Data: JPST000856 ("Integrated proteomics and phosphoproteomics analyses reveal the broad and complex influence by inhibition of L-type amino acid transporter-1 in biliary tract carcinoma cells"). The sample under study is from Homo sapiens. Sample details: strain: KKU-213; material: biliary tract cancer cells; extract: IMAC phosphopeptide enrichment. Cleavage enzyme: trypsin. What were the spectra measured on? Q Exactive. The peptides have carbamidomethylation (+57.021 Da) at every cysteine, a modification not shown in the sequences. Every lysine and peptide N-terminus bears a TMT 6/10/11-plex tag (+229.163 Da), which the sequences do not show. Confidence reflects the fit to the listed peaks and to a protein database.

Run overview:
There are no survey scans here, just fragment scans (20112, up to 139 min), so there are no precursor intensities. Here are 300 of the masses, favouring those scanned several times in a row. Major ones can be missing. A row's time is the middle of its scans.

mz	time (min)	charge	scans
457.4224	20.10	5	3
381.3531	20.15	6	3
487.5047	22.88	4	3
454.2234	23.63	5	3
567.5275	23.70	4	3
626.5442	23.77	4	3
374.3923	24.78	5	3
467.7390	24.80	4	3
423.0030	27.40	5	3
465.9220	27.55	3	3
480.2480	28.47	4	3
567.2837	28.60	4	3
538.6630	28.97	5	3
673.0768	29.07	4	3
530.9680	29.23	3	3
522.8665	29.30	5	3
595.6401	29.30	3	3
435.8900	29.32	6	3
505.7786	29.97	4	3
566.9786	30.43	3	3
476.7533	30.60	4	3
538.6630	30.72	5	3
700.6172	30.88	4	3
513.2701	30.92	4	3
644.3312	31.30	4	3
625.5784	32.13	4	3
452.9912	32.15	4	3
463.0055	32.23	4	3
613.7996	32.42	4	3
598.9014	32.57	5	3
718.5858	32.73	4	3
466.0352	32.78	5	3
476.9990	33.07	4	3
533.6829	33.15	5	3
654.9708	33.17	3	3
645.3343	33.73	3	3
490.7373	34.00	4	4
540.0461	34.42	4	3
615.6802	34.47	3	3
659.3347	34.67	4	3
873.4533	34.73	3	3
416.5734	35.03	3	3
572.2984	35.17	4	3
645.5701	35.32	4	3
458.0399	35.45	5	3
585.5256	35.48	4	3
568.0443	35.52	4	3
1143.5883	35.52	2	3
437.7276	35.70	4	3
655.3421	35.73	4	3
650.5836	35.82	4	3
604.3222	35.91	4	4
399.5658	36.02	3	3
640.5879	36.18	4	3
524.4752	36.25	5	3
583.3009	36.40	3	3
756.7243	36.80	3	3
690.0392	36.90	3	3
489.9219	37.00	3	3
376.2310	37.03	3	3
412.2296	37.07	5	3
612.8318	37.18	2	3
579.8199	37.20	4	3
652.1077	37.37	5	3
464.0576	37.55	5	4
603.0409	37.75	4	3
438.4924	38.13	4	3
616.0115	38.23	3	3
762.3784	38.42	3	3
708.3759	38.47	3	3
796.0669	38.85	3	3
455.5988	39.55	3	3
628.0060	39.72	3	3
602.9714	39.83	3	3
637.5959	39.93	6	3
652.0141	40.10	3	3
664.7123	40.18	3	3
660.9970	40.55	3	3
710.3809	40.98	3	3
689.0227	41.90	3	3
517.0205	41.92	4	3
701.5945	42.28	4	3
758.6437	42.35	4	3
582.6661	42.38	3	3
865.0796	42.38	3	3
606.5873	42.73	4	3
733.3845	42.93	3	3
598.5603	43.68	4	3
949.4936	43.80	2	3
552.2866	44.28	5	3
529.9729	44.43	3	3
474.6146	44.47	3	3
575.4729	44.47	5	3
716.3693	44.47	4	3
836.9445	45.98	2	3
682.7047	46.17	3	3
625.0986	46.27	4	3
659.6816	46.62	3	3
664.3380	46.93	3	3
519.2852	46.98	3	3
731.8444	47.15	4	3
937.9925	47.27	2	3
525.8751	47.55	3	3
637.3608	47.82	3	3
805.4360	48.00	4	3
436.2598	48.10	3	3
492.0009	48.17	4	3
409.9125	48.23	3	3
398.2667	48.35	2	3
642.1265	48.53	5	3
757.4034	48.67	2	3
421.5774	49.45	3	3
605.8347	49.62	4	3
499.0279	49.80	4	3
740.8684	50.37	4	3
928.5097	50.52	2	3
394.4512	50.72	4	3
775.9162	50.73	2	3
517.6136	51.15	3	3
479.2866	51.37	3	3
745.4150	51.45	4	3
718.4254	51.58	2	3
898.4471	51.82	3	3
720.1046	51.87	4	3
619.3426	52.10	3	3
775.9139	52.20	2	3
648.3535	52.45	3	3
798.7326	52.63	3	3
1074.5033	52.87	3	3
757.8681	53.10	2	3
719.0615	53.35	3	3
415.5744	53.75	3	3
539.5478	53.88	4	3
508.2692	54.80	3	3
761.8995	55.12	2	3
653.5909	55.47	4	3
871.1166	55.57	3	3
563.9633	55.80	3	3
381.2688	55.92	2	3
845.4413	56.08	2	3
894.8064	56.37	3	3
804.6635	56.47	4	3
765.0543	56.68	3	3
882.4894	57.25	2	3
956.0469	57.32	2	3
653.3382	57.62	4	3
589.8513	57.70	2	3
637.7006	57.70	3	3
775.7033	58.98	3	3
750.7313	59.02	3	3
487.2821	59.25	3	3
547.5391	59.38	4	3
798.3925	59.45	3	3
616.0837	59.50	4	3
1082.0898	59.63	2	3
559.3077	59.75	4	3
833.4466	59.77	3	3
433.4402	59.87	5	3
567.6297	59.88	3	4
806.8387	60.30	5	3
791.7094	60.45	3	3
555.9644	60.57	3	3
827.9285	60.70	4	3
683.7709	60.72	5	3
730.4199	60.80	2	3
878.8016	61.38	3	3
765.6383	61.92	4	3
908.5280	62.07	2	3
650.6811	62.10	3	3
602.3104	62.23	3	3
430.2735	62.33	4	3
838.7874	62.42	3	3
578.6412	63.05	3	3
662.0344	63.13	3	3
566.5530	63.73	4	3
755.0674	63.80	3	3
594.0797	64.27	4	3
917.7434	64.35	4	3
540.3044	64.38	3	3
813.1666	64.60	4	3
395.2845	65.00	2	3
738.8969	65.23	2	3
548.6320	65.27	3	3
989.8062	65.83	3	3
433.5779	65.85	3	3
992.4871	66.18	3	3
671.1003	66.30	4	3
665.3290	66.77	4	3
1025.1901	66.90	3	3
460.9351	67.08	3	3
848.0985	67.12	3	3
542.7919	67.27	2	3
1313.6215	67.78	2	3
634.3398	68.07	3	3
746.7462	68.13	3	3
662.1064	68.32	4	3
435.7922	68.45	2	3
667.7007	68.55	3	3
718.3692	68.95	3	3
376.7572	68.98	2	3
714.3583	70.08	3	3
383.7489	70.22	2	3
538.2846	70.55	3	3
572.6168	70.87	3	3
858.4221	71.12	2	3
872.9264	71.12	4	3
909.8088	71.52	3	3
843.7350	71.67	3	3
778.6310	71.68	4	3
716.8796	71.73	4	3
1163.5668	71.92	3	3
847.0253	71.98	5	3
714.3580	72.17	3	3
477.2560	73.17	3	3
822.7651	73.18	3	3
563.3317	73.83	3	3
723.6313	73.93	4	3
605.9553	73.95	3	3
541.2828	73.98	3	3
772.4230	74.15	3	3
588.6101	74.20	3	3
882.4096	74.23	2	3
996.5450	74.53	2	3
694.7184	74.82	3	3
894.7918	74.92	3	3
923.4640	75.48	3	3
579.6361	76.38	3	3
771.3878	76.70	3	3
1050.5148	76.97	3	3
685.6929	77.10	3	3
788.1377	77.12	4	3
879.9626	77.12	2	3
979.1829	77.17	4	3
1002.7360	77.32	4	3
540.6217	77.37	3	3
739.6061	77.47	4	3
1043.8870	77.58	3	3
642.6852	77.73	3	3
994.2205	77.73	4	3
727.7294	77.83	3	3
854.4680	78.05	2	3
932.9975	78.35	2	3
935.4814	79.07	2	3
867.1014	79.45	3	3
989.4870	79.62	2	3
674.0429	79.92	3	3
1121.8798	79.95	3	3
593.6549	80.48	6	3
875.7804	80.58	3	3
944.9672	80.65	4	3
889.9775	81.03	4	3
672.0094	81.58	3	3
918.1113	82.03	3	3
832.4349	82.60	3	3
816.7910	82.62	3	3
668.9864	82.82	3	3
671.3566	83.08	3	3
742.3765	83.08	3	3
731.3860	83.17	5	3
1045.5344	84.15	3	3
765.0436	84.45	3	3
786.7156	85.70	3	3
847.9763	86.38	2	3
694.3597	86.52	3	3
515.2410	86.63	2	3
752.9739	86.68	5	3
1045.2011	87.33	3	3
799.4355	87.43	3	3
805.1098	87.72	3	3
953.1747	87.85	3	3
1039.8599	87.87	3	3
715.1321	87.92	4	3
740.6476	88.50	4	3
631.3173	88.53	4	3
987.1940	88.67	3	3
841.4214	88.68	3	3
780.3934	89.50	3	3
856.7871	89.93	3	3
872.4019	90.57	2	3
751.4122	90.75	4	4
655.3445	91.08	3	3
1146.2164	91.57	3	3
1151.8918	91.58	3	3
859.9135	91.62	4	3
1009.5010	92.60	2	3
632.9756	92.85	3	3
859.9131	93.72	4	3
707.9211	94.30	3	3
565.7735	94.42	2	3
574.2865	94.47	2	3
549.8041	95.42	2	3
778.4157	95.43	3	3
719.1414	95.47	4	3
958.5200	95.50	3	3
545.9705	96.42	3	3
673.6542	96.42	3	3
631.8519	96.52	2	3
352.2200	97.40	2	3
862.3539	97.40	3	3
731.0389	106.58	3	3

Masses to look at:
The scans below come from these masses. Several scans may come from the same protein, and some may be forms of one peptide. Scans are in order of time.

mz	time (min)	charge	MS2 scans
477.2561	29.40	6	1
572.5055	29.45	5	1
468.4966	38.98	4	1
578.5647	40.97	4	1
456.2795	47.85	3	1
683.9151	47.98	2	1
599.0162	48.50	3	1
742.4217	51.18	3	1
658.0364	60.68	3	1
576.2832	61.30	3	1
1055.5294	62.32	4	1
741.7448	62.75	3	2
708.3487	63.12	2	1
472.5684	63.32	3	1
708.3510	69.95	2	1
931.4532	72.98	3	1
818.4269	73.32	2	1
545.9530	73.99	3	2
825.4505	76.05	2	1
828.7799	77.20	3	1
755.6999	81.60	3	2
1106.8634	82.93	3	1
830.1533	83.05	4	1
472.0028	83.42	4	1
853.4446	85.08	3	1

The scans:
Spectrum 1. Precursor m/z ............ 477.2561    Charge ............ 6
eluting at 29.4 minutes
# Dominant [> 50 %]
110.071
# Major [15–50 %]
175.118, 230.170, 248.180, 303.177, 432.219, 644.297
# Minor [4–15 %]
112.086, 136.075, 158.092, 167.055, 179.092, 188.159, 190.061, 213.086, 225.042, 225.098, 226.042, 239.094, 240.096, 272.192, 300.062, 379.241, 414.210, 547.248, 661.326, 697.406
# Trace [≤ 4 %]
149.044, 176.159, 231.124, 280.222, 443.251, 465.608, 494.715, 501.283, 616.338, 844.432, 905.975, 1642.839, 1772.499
Proposed peptide: KRSVS[+79.9663]HGSNHTQKPDEQR 35% / KRSVSHGS[+79.9663]NHTQKPDEQR 25% / KRS[+79.9663]VSHGSNHTQKPDEQR 25%
Peak annotations (top candidate):
y1 175.118
y2 303.177
y3 432.219
y4 547.248
y5 644.297
y6++ 501.283
y1-NH3 158.092
y3-H2O 414.210
b9-H3PO4++ 697.406
internal-PD 213.086
imm(H) 110.071
imm(R-NH3) 112.086
tag ion 230.170

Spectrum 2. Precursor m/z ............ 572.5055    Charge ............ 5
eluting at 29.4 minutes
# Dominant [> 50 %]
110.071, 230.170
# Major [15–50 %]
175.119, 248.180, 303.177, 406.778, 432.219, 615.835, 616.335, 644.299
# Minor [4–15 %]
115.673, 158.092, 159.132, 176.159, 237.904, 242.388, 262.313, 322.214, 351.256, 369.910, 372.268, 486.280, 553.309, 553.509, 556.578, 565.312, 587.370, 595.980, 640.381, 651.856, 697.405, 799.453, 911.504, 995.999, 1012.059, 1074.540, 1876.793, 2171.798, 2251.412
Proposed peptide: KRS[+79.9663]VSHGSNHTQKPDEQR 85% / KRSVS[+79.9663]HGSNHTQKPDEQR 5%
Peak annotations (top candidate):
y1 175.119
y2 303.177
y3 432.219
y5 644.299
y7++ 565.312
y8++ 615.835
b2++ 372.268
y1-NH3 158.092
b3-H3PO4++ 406.778
b8-H3PO4++ 640.381
b9-H3PO4++ 697.405
internal-TQK 587.370
imm(H) 110.071
tag ion 230.170
y8++ iso1 616.335

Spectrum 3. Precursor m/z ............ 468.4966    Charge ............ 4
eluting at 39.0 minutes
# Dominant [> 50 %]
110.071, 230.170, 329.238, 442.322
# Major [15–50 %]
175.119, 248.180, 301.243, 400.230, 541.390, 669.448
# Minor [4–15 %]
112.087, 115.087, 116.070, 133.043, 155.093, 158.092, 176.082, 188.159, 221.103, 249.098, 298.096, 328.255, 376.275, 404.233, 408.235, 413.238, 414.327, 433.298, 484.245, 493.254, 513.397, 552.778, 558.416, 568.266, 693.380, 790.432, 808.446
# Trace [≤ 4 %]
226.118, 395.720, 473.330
Proposed peptide: VLVQHCPART[+79.9663]PQR 90%
Peak annotations:
y1 175.119
y3 400.230
b1 329.238
b2 442.322
b3 541.390
b4 669.448
y1-NH3 158.092
y7-H3PO4++ 404.233
y8-H3PO4++ 484.245
y9-H3PO4++ 552.778
a1 301.243
a2 414.327
a3 513.397
internal-PQ 226.118
internal-HC 298.096
imm(H) 110.071
imm(R-NH3) 112.087
imm(C(cam)) 133.043
tag ion 230.170

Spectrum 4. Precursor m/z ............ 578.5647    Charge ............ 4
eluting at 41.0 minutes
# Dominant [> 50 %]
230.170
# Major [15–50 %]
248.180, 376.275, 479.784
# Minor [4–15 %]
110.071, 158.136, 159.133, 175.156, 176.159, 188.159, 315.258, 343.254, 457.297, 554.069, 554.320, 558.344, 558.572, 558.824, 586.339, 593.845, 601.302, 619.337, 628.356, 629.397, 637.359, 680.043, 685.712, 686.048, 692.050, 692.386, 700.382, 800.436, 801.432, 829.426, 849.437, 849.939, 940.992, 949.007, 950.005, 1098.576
Proposed peptide: INENEKS[+79.9663]PSQNRK 98%
Peak annotations:
y1 376.275
y6++ 479.784
b1 343.254
b2 457.297
b3 586.339
b4 700.382
b5 829.426
b6++ 593.845
y3-NH3 629.397
b7-H3PO4++ 628.356
a1 315.258
a3 558.344
a5 801.432
p-H3PO4++++ 554.069
tag ion 230.170
p-H3PO4++++ iso1 554.320

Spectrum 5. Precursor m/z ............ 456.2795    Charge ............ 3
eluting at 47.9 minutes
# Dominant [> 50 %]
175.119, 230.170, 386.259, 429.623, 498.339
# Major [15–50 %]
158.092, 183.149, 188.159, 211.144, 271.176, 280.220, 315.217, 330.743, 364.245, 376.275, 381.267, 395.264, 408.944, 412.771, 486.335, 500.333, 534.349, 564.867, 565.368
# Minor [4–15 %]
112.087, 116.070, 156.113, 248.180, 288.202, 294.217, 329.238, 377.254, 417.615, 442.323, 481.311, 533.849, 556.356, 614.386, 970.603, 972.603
Proposed peptide: KTT[+79.9663]PILR 90% / KT[+79.9663]TPILR 10%
Peak annotations (top candidate):
y1 175.119
y2 288.202
y4 498.339
b1++ 294.217
y1-NH3 158.092
y2-NH3 271.176
y4-NH3 481.311
b3-H3PO4++ 386.259
imm(R-NH3) 112.087
tag ion 230.170

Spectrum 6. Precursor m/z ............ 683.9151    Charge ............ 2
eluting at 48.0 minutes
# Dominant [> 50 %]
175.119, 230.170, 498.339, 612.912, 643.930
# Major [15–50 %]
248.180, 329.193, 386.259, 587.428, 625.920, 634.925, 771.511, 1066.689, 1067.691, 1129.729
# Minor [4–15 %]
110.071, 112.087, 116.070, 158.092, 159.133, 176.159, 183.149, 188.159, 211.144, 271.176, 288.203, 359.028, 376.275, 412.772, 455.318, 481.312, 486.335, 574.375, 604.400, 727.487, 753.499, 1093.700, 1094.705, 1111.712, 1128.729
The same neutral mass as scan 5, at another charge and at about the same time. Shared peaks include scan 5's y1, y2 and y4.
Proposed peptide: KTT[+79.9663]PILR 95%
Peak annotations:
y1 175.119
y2 288.203
y4 498.339
b1 587.428
y1-NH3 158.092
y2-NH3 271.176
y4-NH3 481.312
b3-H3PO4 771.511
p-H3PO4++ 634.925
imm(R-NH3) 112.087
tag ion 230.170

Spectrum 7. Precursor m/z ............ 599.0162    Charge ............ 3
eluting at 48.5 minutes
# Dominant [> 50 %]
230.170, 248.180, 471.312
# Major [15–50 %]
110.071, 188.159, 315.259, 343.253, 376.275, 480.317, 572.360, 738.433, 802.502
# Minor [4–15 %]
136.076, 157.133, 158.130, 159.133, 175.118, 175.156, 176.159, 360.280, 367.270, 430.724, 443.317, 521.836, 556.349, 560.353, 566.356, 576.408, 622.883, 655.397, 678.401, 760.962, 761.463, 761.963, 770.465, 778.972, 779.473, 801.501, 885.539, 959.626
Proposed peptide: LQPST[+79.9663]PEKK 99%
Peak annotations:
y1 376.275
y2++ 367.270
y4 959.626
y4++ 480.317
b1 343.253
b2 471.312
b4 655.397
y5-H3PO4++ 521.836
b5-H3PO4 738.433
a1 315.259
a2 443.317
p-H3PO4+++ 566.356
tag ion 230.170

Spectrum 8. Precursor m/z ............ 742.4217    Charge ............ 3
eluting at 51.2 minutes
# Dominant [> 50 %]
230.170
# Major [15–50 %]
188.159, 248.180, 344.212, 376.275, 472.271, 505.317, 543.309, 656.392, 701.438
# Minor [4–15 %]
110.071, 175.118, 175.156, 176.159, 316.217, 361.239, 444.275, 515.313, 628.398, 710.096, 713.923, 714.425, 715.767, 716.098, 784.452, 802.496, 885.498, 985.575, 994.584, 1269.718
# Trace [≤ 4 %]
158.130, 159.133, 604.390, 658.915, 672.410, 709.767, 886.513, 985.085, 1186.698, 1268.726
Proposed peptide: NQALQTT[+79.9663]KTPVEK 70% / NQALQTTKT[+79.9663]PVEK 25%
Peak annotations (top candidate):
y1 376.275
y2 505.317
y3 604.390
y4 701.438
b1 344.212
b2 472.271
b3 543.309
b4 656.392
b5 784.452
b6 885.498
b9-H3PO4++ 713.923
a1 316.217
a2 444.275
a3 515.313
a4 628.398
p-H3PO4+++ 709.767
tag ion 230.170
p-H3PO4+++ iso1 710.096
b9-H3PO4++ iso1 714.425

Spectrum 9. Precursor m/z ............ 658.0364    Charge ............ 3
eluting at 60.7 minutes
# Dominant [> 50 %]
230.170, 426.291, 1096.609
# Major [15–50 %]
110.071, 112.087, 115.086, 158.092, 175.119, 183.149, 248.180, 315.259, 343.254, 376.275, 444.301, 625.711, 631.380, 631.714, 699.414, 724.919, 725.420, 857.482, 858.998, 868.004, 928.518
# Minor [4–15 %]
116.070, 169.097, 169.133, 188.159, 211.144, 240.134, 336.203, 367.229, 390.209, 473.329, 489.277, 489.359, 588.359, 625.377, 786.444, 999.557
Proposed peptide: LT[+79.9663]PVRPAAASPIVSGAR 99%
Peak annotations:
y1 175.119
y4 390.209
y5 489.277
y7 699.414
y8 786.444
y9 857.482
y10 928.518
y11 999.557
y12 1096.609
y15++ 724.919
b1 343.254
y1-NH3 158.092
b2-H3PO4 426.291
b10-H3PO4++ 588.359
a1 315.259
p-H3PO4+++ 625.377
internal-PA 169.097
internal-PI-CO 183.149
internal-PI 211.144
internal-PAA 240.134
imm(R-NH3) 112.087
tag ion 230.170
p-H3PO4+++ iso1 625.711
y15++ iso1 725.420

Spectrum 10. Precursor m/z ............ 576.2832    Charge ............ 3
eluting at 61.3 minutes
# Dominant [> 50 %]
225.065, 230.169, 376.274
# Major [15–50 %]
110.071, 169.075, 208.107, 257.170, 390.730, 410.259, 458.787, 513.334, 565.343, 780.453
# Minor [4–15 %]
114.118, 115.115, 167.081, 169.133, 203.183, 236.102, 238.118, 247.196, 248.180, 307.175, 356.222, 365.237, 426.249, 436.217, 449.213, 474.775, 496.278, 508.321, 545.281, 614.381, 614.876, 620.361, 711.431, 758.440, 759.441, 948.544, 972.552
Proposed peptide: LEDDS[+79.9663]FPTHK 25%
Peak annotations:
y1 376.274
y2 513.334
y2++ 257.170
y3 614.381
y4 711.431
y4++ 356.222
imm(H) 110.071
tag ion 230.169

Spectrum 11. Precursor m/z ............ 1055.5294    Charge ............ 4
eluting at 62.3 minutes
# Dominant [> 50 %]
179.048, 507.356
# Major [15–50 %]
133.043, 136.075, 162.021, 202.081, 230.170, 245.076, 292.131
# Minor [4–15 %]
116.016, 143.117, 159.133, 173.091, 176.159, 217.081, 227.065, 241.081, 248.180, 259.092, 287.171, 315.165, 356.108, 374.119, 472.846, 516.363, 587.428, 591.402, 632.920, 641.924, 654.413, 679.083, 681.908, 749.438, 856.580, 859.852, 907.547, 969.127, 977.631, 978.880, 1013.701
Proposed peptide: KKS[+79.9663]PATPQAKPDGVTATAADEEEDEYSGGLC 85%
Peak annotations:
y1 179.048
y2 292.131
b1 587.428
b2++ 472.846
b12+++ 749.438
b3-H3PO4 1013.701
b3-H3PO4++ 507.356
b5-H3PO4++ 591.402
b6-H3PO4++ 641.924
b6-H2O++ 681.908
internal-AT 173.091
internal-SGG 202.081
internal-DE-CO 217.081
internal-DE-H2O 227.065
internal-EE-H2O 241.081
internal-DE 245.076
internal-EE 259.092
internal-ATAA 315.165
internal-DEE-H2O 356.108
internal-DEE 374.119
internal-PQAK 654.413
imm(C(cam)) 133.043
imm(Y) 136.075
tag ion 230.170

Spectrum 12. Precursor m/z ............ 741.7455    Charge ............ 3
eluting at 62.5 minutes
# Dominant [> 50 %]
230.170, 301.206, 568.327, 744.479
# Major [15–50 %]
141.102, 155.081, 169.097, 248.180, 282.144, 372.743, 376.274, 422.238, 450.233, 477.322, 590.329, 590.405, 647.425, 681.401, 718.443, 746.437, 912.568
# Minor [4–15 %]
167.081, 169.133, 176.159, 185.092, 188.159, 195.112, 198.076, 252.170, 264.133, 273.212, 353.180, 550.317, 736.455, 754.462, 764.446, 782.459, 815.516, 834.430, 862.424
Proposed peptide: APST[+79.9663]PVPPSPAPAPGLTK 80% / APS[+79.9663]TPVPPSPAPAPGLTK 20%
Peak annotations (top candidate):
y1 376.274
y2 477.322
y3 590.405
y4 647.425
y5 744.479
y5++ 372.743
y6 815.516
y7 912.568
y12++ 681.401
b1 301.206
b6 862.424
b4-H3PO4 568.327
b6-H3PO4 764.446
a1 273.212
a6 834.430
internal-PA-CO 141.102
internal-PG 155.081
internal-PS-H2O 167.081
internal-PA 169.097
internal-PS 185.092
internal-PP 195.112
internal-PPS-H2O 264.133
internal-PPS 282.144
internal-PSPA 353.180
internal-PPSPA 450.233
tag ion 230.170

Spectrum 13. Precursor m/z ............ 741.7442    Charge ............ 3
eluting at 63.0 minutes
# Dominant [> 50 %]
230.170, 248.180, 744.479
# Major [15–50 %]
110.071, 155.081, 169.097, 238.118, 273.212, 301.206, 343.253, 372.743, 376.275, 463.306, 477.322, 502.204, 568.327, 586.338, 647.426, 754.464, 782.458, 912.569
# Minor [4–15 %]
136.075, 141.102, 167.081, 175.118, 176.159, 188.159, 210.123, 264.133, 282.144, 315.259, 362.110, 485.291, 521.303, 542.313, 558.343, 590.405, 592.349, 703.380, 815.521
Proposed peptide: APSTPVPPS[+79.9663]PAPAPGLTK 99%
Peak annotations:
y1 376.275
y2 477.322
y3 590.405
y4 647.426
y5 744.479
y5++ 372.743
y6 815.521
y7 912.569
b1 301.206
b3 485.291
b4 586.338
b6 782.458
b4-H2O 568.327
a1 273.212
a4 558.343
a6 754.464
internal-PA-CO 141.102
internal-PG 155.081
internal-PA 169.097
internal-PPS[+79.9663] 362.110
tag ion 230.170

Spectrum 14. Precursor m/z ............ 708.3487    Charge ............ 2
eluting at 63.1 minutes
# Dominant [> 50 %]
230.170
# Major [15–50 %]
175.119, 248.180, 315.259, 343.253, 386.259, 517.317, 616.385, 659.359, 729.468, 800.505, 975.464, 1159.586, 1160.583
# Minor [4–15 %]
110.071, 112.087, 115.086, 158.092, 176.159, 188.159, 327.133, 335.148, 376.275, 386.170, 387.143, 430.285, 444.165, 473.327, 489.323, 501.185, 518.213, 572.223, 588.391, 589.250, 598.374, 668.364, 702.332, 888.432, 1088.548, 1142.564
Proposed peptide: ISSVLAGGS[+79.9663]CR 99%
Peak annotations:
y1 175.119
y2 335.148
b1 343.253
b2 430.285
b3 517.317
b4 616.385
b5 729.468
b6 800.505
y1-NH3 158.092
y5-H3PO4 518.213
y6-H3PO4 589.250
y7-H3PO4 702.332
y9-H3PO4 888.432
y10-H3PO4 975.464
b4-H2O 598.374
a1 315.259
a3 489.323
a4 588.391
p-H3PO4++ 659.359
imm(R-NH3) 112.087
tag ion 230.170

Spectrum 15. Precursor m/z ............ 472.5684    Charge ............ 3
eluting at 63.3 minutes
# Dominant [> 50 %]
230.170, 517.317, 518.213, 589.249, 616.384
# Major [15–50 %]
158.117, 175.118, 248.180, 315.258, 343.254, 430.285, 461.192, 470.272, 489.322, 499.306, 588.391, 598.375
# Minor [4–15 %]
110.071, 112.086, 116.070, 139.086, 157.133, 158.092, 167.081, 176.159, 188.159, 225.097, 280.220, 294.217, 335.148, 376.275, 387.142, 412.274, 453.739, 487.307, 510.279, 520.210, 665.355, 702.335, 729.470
The same neutral mass as scan 14, at another charge and at about the same time. The peaks in common include scan 14's b1, b2, b3, b4, b5, y1 and y2.
Proposed peptide: ISSVLAGGS[+79.9663]CR 99%
Peak annotations:
y1 175.118
y2 335.148
b1 343.254
b2 430.285
b3 517.317
b4 616.384
b5 729.470
y1-NH3 158.092
y4-H3PO4 461.192
y5-H3PO4 518.213
y6-H3PO4 589.249
y7-H3PO4 702.335
b2-H2O 412.274
b3-H2O 499.306
b4-H2O 598.375
a1 315.258
a3 489.322
a4 588.391
imm(R-NH3) 112.086
tag ion 230.170

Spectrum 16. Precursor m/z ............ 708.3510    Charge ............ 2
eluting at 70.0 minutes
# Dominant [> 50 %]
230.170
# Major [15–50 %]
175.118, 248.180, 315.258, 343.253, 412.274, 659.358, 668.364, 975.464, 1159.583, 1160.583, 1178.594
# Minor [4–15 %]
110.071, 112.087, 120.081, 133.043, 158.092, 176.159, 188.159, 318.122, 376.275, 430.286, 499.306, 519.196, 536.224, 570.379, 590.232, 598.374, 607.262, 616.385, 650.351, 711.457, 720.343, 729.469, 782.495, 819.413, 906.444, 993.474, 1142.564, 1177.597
Proposed peptide: IS[+79.9663]SVLAGGSCR 85% / ISS[+79.9663]VLAGGSCR 15%
Peak annotations (top candidate):
y1 175.118
y5 536.224
y6 607.262
y7 720.343
y8 819.413
y9 906.444
b1 343.253
y1-NH3 158.092
y2-NH3 318.122
y5-NH3 519.196
y6-NH3 590.232
y10-H3PO4 975.464
b2-H3PO4 412.274
b3-H3PO4 499.306
b4-H3PO4 598.374
b5-H3PO4 711.457
b6-H3PO4 782.495
a1 315.258
p-H3PO4++ 659.358
imm(R-NH3) 112.087
imm(C(cam)) 133.043
tag ion 230.170

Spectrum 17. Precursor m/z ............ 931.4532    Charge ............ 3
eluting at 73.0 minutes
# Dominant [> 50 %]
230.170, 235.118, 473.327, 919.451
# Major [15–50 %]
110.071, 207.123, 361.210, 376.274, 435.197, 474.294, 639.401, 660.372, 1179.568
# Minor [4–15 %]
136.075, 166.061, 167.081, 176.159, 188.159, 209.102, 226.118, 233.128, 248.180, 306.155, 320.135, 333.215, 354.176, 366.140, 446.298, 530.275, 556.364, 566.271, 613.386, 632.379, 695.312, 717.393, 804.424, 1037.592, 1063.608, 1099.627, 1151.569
Proposed peptide: MLWGSDPYPHAEPQQATT[+79.9663]PK 95%
Peak annotations:
y1 376.274
y2 473.327
b1 361.210
b2 474.294
b3 660.372
b4 717.393
b5 804.424
b6 919.451
b8 1179.568
y3-H3PO4 556.364
a1 333.215
a2 446.298
a3 632.379
a8 1151.569
internal-PH-CO 207.123
internal-HA 209.102
internal-PQ 226.118
internal-PH 235.118
internal-PHA 306.155
internal-PQQ 354.176
internal-PHAE 435.197
internal-PYPHA 566.271
internal-PYPHAE 695.312
imm(H) 110.071
imm(Y) 136.075
tag ion 230.170

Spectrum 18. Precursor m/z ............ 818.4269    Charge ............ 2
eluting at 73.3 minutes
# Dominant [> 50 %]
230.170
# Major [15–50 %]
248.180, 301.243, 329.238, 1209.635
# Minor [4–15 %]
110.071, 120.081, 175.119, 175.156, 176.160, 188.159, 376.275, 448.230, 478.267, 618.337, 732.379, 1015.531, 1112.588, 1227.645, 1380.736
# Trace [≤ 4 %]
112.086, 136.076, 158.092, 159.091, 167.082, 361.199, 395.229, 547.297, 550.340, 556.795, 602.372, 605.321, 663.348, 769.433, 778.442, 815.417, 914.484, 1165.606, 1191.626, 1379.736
Proposed peptide: VPPTVT[+79.9663]NAVSWR 95%
Peak annotations:
y1 175.119
y2 361.199
y3 448.230
y4 547.297
y5 618.337
y6 732.379
b1 329.238
y1-NH3 158.092
y7-H3PO4 815.417
y8-H3PO4 914.484
y9-H3PO4 1015.531
y10-H3PO4 1112.588
y10-H3PO4++ 556.795
y11-H3PO4 1209.635
y11-H3PO4++ 605.321
a1 301.243
p-H3PO4++ 769.433
internal-PPTV 395.229
imm(R-NH3) 112.086
imm(W) 159.091
tag ion 230.170

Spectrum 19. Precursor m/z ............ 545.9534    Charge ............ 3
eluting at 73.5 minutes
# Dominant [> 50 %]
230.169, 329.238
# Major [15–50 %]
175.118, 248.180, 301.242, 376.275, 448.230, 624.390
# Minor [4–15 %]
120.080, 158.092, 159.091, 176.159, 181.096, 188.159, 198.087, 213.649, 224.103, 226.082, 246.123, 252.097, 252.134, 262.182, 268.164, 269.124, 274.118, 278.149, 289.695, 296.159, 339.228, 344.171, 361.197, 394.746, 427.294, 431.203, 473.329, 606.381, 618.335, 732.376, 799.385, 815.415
Same neutral mass as scan 18, in a different charge state and at about the same time. The peaks in common include that scan's b1, y1, y2, y3, y5 and y6.
Proposed peptide: VPPTVT[+79.9663]NAVSWR 98%
Peak annotations:
y1 175.118
y2 361.197
y3 448.230
y5 618.335
y6 732.376
b1 329.238
b4 624.390
y1-NH3 158.092
y2-NH3 344.171
y3-NH3 431.203
y7-H3PO4 815.415
b4-H2O 606.381
a1 301.242
internal-SW-CO 246.123
internal-SW 274.118
internal-PPT-H2O 278.149
internal-PPT 296.159
imm(W) 159.091
tag ion 230.169

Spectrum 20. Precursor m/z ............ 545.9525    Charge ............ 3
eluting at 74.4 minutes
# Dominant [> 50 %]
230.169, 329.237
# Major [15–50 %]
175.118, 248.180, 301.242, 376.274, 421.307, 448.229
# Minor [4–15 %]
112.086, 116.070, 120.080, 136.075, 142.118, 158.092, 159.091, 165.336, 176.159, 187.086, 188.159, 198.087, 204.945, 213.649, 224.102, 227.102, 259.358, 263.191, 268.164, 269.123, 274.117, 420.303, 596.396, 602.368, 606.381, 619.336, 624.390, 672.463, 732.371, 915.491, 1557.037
The same precursor as scan 19. Shared peaks include that scan's b1, b4, y1, y3 and y6.
Proposed peptide: VPPTVT[+79.9663]NAVSWR 85%
Peak annotations:
y1 175.118
y3 448.229
y6 732.371
b1 329.237
b4 624.390
y1-NH3 158.092
b4-H2O 606.381
a1 301.242
a4 596.396
imm(R-NH3) 112.086
imm(W) 159.091
tag ion 230.169

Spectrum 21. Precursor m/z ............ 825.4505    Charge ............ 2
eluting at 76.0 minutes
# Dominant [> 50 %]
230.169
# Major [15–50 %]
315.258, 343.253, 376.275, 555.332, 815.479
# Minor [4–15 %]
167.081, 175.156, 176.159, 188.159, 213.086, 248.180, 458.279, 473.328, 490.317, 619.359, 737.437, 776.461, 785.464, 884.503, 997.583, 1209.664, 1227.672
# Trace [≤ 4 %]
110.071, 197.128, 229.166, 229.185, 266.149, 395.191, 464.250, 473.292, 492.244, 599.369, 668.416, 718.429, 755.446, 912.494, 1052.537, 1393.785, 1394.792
Proposed peptide: LPDLS[+79.9663]PVENK 99%
Peak annotations:
y1 376.275
y2 490.317
y3 619.359
y4 718.429
y5 815.479
b1 343.253
b3 555.332
b4 668.416
y2-NH3 473.292
y6-H3PO4 884.503
y7-H3PO4 997.583
y9-H3PO4 1209.664
b5-H3PO4 737.437
a1 315.258
p-H3PO4++ 776.461
internal-PV 197.128
internal-PD 213.086
tag ion 230.169

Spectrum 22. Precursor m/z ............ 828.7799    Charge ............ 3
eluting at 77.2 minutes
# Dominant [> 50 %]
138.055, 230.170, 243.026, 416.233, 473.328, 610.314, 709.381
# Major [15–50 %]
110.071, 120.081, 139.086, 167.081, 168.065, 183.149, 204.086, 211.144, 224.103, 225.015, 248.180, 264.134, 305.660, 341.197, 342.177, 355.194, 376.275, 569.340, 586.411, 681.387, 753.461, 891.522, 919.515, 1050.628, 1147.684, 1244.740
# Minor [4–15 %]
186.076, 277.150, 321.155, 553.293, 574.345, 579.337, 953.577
Proposed peptide: ADHGVPLPGS[+79.9663]PPPTVALPLPSR 99%
Peak annotations:
y5 569.340
y7 753.461
y9 953.577
y10 1050.628
y11 1147.684
y11++ 574.345
y12 1244.740
b2 416.233
b3 553.293
b3++ 277.150
b4 610.314
b4++ 305.660
b5 709.381
b5++ 355.194
b7 919.515
y3-H2O 341.197
y3-NH3 342.177
a5 681.387
a7 891.522
internal-PL-CO 183.149
internal-PL 211.144
imm(H) 110.071
tag ion 230.170

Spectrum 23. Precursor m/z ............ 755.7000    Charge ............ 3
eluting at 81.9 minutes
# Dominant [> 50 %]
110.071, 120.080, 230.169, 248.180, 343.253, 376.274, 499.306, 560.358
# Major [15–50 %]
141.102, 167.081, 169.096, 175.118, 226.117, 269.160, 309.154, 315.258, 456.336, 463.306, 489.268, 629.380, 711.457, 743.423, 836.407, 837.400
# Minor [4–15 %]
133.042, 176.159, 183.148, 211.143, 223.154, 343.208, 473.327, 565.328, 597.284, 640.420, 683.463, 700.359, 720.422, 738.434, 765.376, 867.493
Proposed peptide: LSS[+79.9663]PAAFLPACNS[+79.9663]PSK 90% / LS[+79.9663]SPAAFLPACNS[+79.9663]PSK 10%
Peak annotations (top candidate):
y1 376.274
y2 463.306
y3 560.358
b1 343.253
b3 597.284
b5 765.376
b6 836.407
y2-H2O++ 223.154
y4-H3PO4 629.380
y5-H3PO4 743.423
b3-H3PO4 499.306
b6-H3PO4 738.434
a1 315.258
internal-PA-CO 141.102
internal-PA 169.096
internal-LP-CO 183.148
internal-LP 211.143
imm(F) 120.080
imm(C(cam)) 133.042
tag ion 230.169

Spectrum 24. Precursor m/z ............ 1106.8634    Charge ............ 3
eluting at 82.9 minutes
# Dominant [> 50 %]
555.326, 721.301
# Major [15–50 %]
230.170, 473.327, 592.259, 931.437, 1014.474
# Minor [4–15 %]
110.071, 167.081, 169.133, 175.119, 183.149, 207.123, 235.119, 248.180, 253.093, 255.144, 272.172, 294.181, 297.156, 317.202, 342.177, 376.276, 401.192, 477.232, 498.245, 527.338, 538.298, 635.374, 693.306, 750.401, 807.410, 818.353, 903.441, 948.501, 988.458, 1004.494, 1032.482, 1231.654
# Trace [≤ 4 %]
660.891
Proposed peptide: SCDEPLTPPPHS[+79.9663]PTSMLQLIHDPVSPR as its M+1 isotope 45% / SCDEPLTPPPHSPTS[+79.9663]MLQLIHDPVSPR as its M+1 isotope 20% / SCDEPLTPPPHSPT[+79.9663]SMLQLIHDPVSPR as its M+1 isotope 15% / SCDEPLTPPPHS[+79.9663]PTSMLQ[+0.9840]LIHDPVSPR 5%
Peak annotations (top candidate):
y1 175.119
y2 272.172
y5 555.326
y7 807.410
b1 317.202
b2 477.232
b3 592.259
b4 721.301
b5 818.353
b6 931.437
b7 1032.482
y2-NH3 255.144
y3-NH3 342.177
y5-NH3 538.298
b7-H2O 1014.474
a4 693.306
a6 903.441
a7 1004.494
internal-PH-CO 207.123
internal-PH 235.119
internal-HD 253.093
imm(H) 110.071
tag ion 230.170

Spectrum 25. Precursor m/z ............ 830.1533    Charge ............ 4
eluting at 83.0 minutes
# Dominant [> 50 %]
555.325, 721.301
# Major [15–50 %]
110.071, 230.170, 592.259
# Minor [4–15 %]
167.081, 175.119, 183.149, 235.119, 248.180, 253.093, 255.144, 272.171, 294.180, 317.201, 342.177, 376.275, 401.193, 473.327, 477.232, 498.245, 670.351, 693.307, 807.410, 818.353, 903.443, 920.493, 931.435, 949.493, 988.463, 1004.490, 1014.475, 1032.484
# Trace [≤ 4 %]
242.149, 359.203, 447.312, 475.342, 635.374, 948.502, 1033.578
Proposed peptide: SCDEPLTPPPHS[+79.9663]PTSMLQLIHDPVSPR 70% / SCDEPLTPPPHSPTS[+79.9663]MLQLIHDPVSPR 15% / SCDEPLTPPPHSPT[+79.9663]SMLQLIHDPVSPR 10%
Peak annotations (top candidate):
y1 175.119
y2 272.171
y3 359.203
y5 555.325
y6 670.351
y7 807.410
y8 920.493
y9 1033.578
b1 317.201
b2 477.232
b3 592.259
b4 721.301
b5 818.353
b6 931.435
b7 1032.484
y2-NH3 255.144
y3-NH3 342.177
b7-H2O 1014.475
a4 693.307
a6 903.443
a7 1004.490
internal-PH 235.119
internal-LQ 242.149
internal-HD 253.093
imm(H) 110.071
tag ion 230.170

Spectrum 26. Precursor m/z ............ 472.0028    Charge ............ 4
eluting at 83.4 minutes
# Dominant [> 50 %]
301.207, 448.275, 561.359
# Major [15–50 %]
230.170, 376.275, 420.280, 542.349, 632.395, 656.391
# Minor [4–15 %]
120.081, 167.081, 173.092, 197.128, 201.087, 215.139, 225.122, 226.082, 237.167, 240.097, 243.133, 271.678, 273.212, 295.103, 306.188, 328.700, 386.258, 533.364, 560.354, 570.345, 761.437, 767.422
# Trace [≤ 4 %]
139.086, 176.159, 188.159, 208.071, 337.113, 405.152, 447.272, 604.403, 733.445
Proposed peptide: AFLAELEQNS[+79.9663]PK 99%
Peak annotations:
y1 376.275
y2++ 237.167
b1 301.207
b2 448.275
b3 561.359
b4 632.395
b5 761.437
y3-H3PO4 542.349
y3-H3PO4++ 271.678
y4-H3PO4 656.391
y4-H3PO4++ 328.700
a1 273.212
a2 420.280
a3 533.364
a4 604.403
a5 733.445
internal-AE-CO 173.092
internal-AE 201.087
internal-EL-CO 215.139
internal-EL-H2O 225.122
internal-EL 243.133
imm(F) 120.081
tag ion 230.170

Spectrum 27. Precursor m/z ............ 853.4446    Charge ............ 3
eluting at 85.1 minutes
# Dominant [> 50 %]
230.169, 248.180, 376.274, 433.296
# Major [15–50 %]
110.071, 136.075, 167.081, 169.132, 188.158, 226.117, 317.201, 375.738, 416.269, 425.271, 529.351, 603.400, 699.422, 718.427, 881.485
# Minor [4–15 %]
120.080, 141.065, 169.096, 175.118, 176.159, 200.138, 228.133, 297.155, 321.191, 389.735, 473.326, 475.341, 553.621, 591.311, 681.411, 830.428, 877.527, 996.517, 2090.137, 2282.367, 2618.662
Proposed peptide: SVLTS[+79.9663]PVANGVNLDYDGLGK as its M+1 isotope 55% / SVLT[+79.9663]SPVAN[+0.9840]GVNLDYDGLGK 30% / SVLT[+79.9663]SPVANGVNLDYDGLGK as its M+1 isotope 10%
Peak annotations (top candidate):
y1 376.274
y2 433.296
y4 603.400
y5 718.427
y6 881.485
y7 996.517
b1 317.201
b2 416.269
b3 529.351
b5-H3PO4 699.422
internal-GLG 228.133
imm(Y) 136.075
tag ion 230.169

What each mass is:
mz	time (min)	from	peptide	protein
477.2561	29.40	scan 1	KRSVS[+79.9663]HGSNHTQKPDEQR (site uncertain)	PRRC2C
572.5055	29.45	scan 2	KRS[+79.9663]VSHGSNHTQKPDEQR (site uncertain)	PRRC2C
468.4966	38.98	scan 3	VLVQHCPART[+79.9663]PQR	KDM2A
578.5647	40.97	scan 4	INENEKS[+79.9663]PSQNRK	FZR1
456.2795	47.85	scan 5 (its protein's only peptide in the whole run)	KTT[+79.9663]PILR (site uncertain)	NCAPD2 (rests on one peptide)
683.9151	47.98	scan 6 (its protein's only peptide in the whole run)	KTT[+79.9663]PILR	NCAPD2 (rests on one peptide)
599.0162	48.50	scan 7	LQPST[+79.9663]PEKK	FZR1
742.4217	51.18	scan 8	NQALQTT[+79.9663]KTPVEK (site uncertain)	C2CD5
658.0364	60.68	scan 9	LT[+79.9663]PVRPAAASPIVSGAR	KDM2A
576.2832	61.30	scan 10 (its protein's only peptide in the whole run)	LEDDS[+79.9663]FPTHK (only a guess)	FREM1, if the peptide is right (rests on one peptide)
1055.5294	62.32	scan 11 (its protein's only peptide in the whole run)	KKS[+79.9663]PATPQAKPDGVTATAADEEEDEYSGGLC	NAPG (rests on one peptide)
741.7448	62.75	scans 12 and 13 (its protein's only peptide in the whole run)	APSTPVPPS[+79.9663]PAPAPGLTK	MCRS1 (rests on one peptide)
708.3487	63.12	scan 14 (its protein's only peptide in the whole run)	ISSVLAGGS[+79.9663]CR	KRT14 (or a close relative), a contaminant (rests on one peptide)
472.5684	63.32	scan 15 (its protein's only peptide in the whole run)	ISSVLAGGS[+79.9663]CR	KRT14 (or a close relative), a contaminant (rests on one peptide)
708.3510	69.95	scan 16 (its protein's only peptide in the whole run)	IS[+79.9663]SVLAGGSCR (site uncertain)	KRT14 (or a close relative), a contaminant (rests on one peptide)
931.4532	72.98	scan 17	MLWGSDPYPHAEPQQATT[+79.9663]PK	PRRC2C
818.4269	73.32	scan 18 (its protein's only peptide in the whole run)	VPPTVT[+79.9663]NAVSWR	AP1M2 (rests on one peptide)
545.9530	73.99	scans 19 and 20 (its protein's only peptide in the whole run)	VPPTVT[+79.9663]NAVSWR	AP1M2 (rests on one peptide)
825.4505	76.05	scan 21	LPDLS[+79.9663]PVENK	PRRC2C
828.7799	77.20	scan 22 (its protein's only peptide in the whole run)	ADHGVPLPGS[+79.9663]PPPTVALPLPSR	USP21 (rests on one peptide)
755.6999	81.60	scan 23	LSS[+79.9663]PAAFLPACNS[+79.9663]PSK (site uncertain)	C2CD5
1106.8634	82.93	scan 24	SCDEPLTPPPHS[+79.9663]PTSMLQLIHDPVSPR as its M+1 isotope (modification uncertain)	KDM2A
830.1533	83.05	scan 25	SCDEPLTPPPHS[+79.9663]PTSMLQLIHDPVSPR (site uncertain)	KDM2A
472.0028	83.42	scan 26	AFLAELEQNS[+79.9663]PK	MACF1
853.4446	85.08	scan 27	SVLTS[+79.9663]PVANGVNLDYDGLGK as its M+1 isotope (modification uncertain)	KDM2A

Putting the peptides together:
- Scans 1, 2, 17 and 21: 3 peptides of Protein PRRC2C (PRRC2C, Q9Y520). These scans cover residues 805-824, 922-939 and 2101-2110 of its 2896 residues.
- Scans 3, 9, 24, 25 and 27: 4 peptides of Lysine-specific demethylase 2A (KDM2A, Q9Y2K7). These scans cover residues 390-409, 549-565, 707-733 and 835-847 of its 1162 residues.
- Scans 4 and 7: 2 peptides of Fizzy-related protein homolog (FZR1, Q9UM11). These scans cover residues 64-76 and 117-125 of its 496 residues.
- Scans 8 and 23: 2 peptides of C2 domain-containing protein 5 (C2CD5, Q86YS7). These scans cover residues 248-263 and 799-811 of its 1000 residues.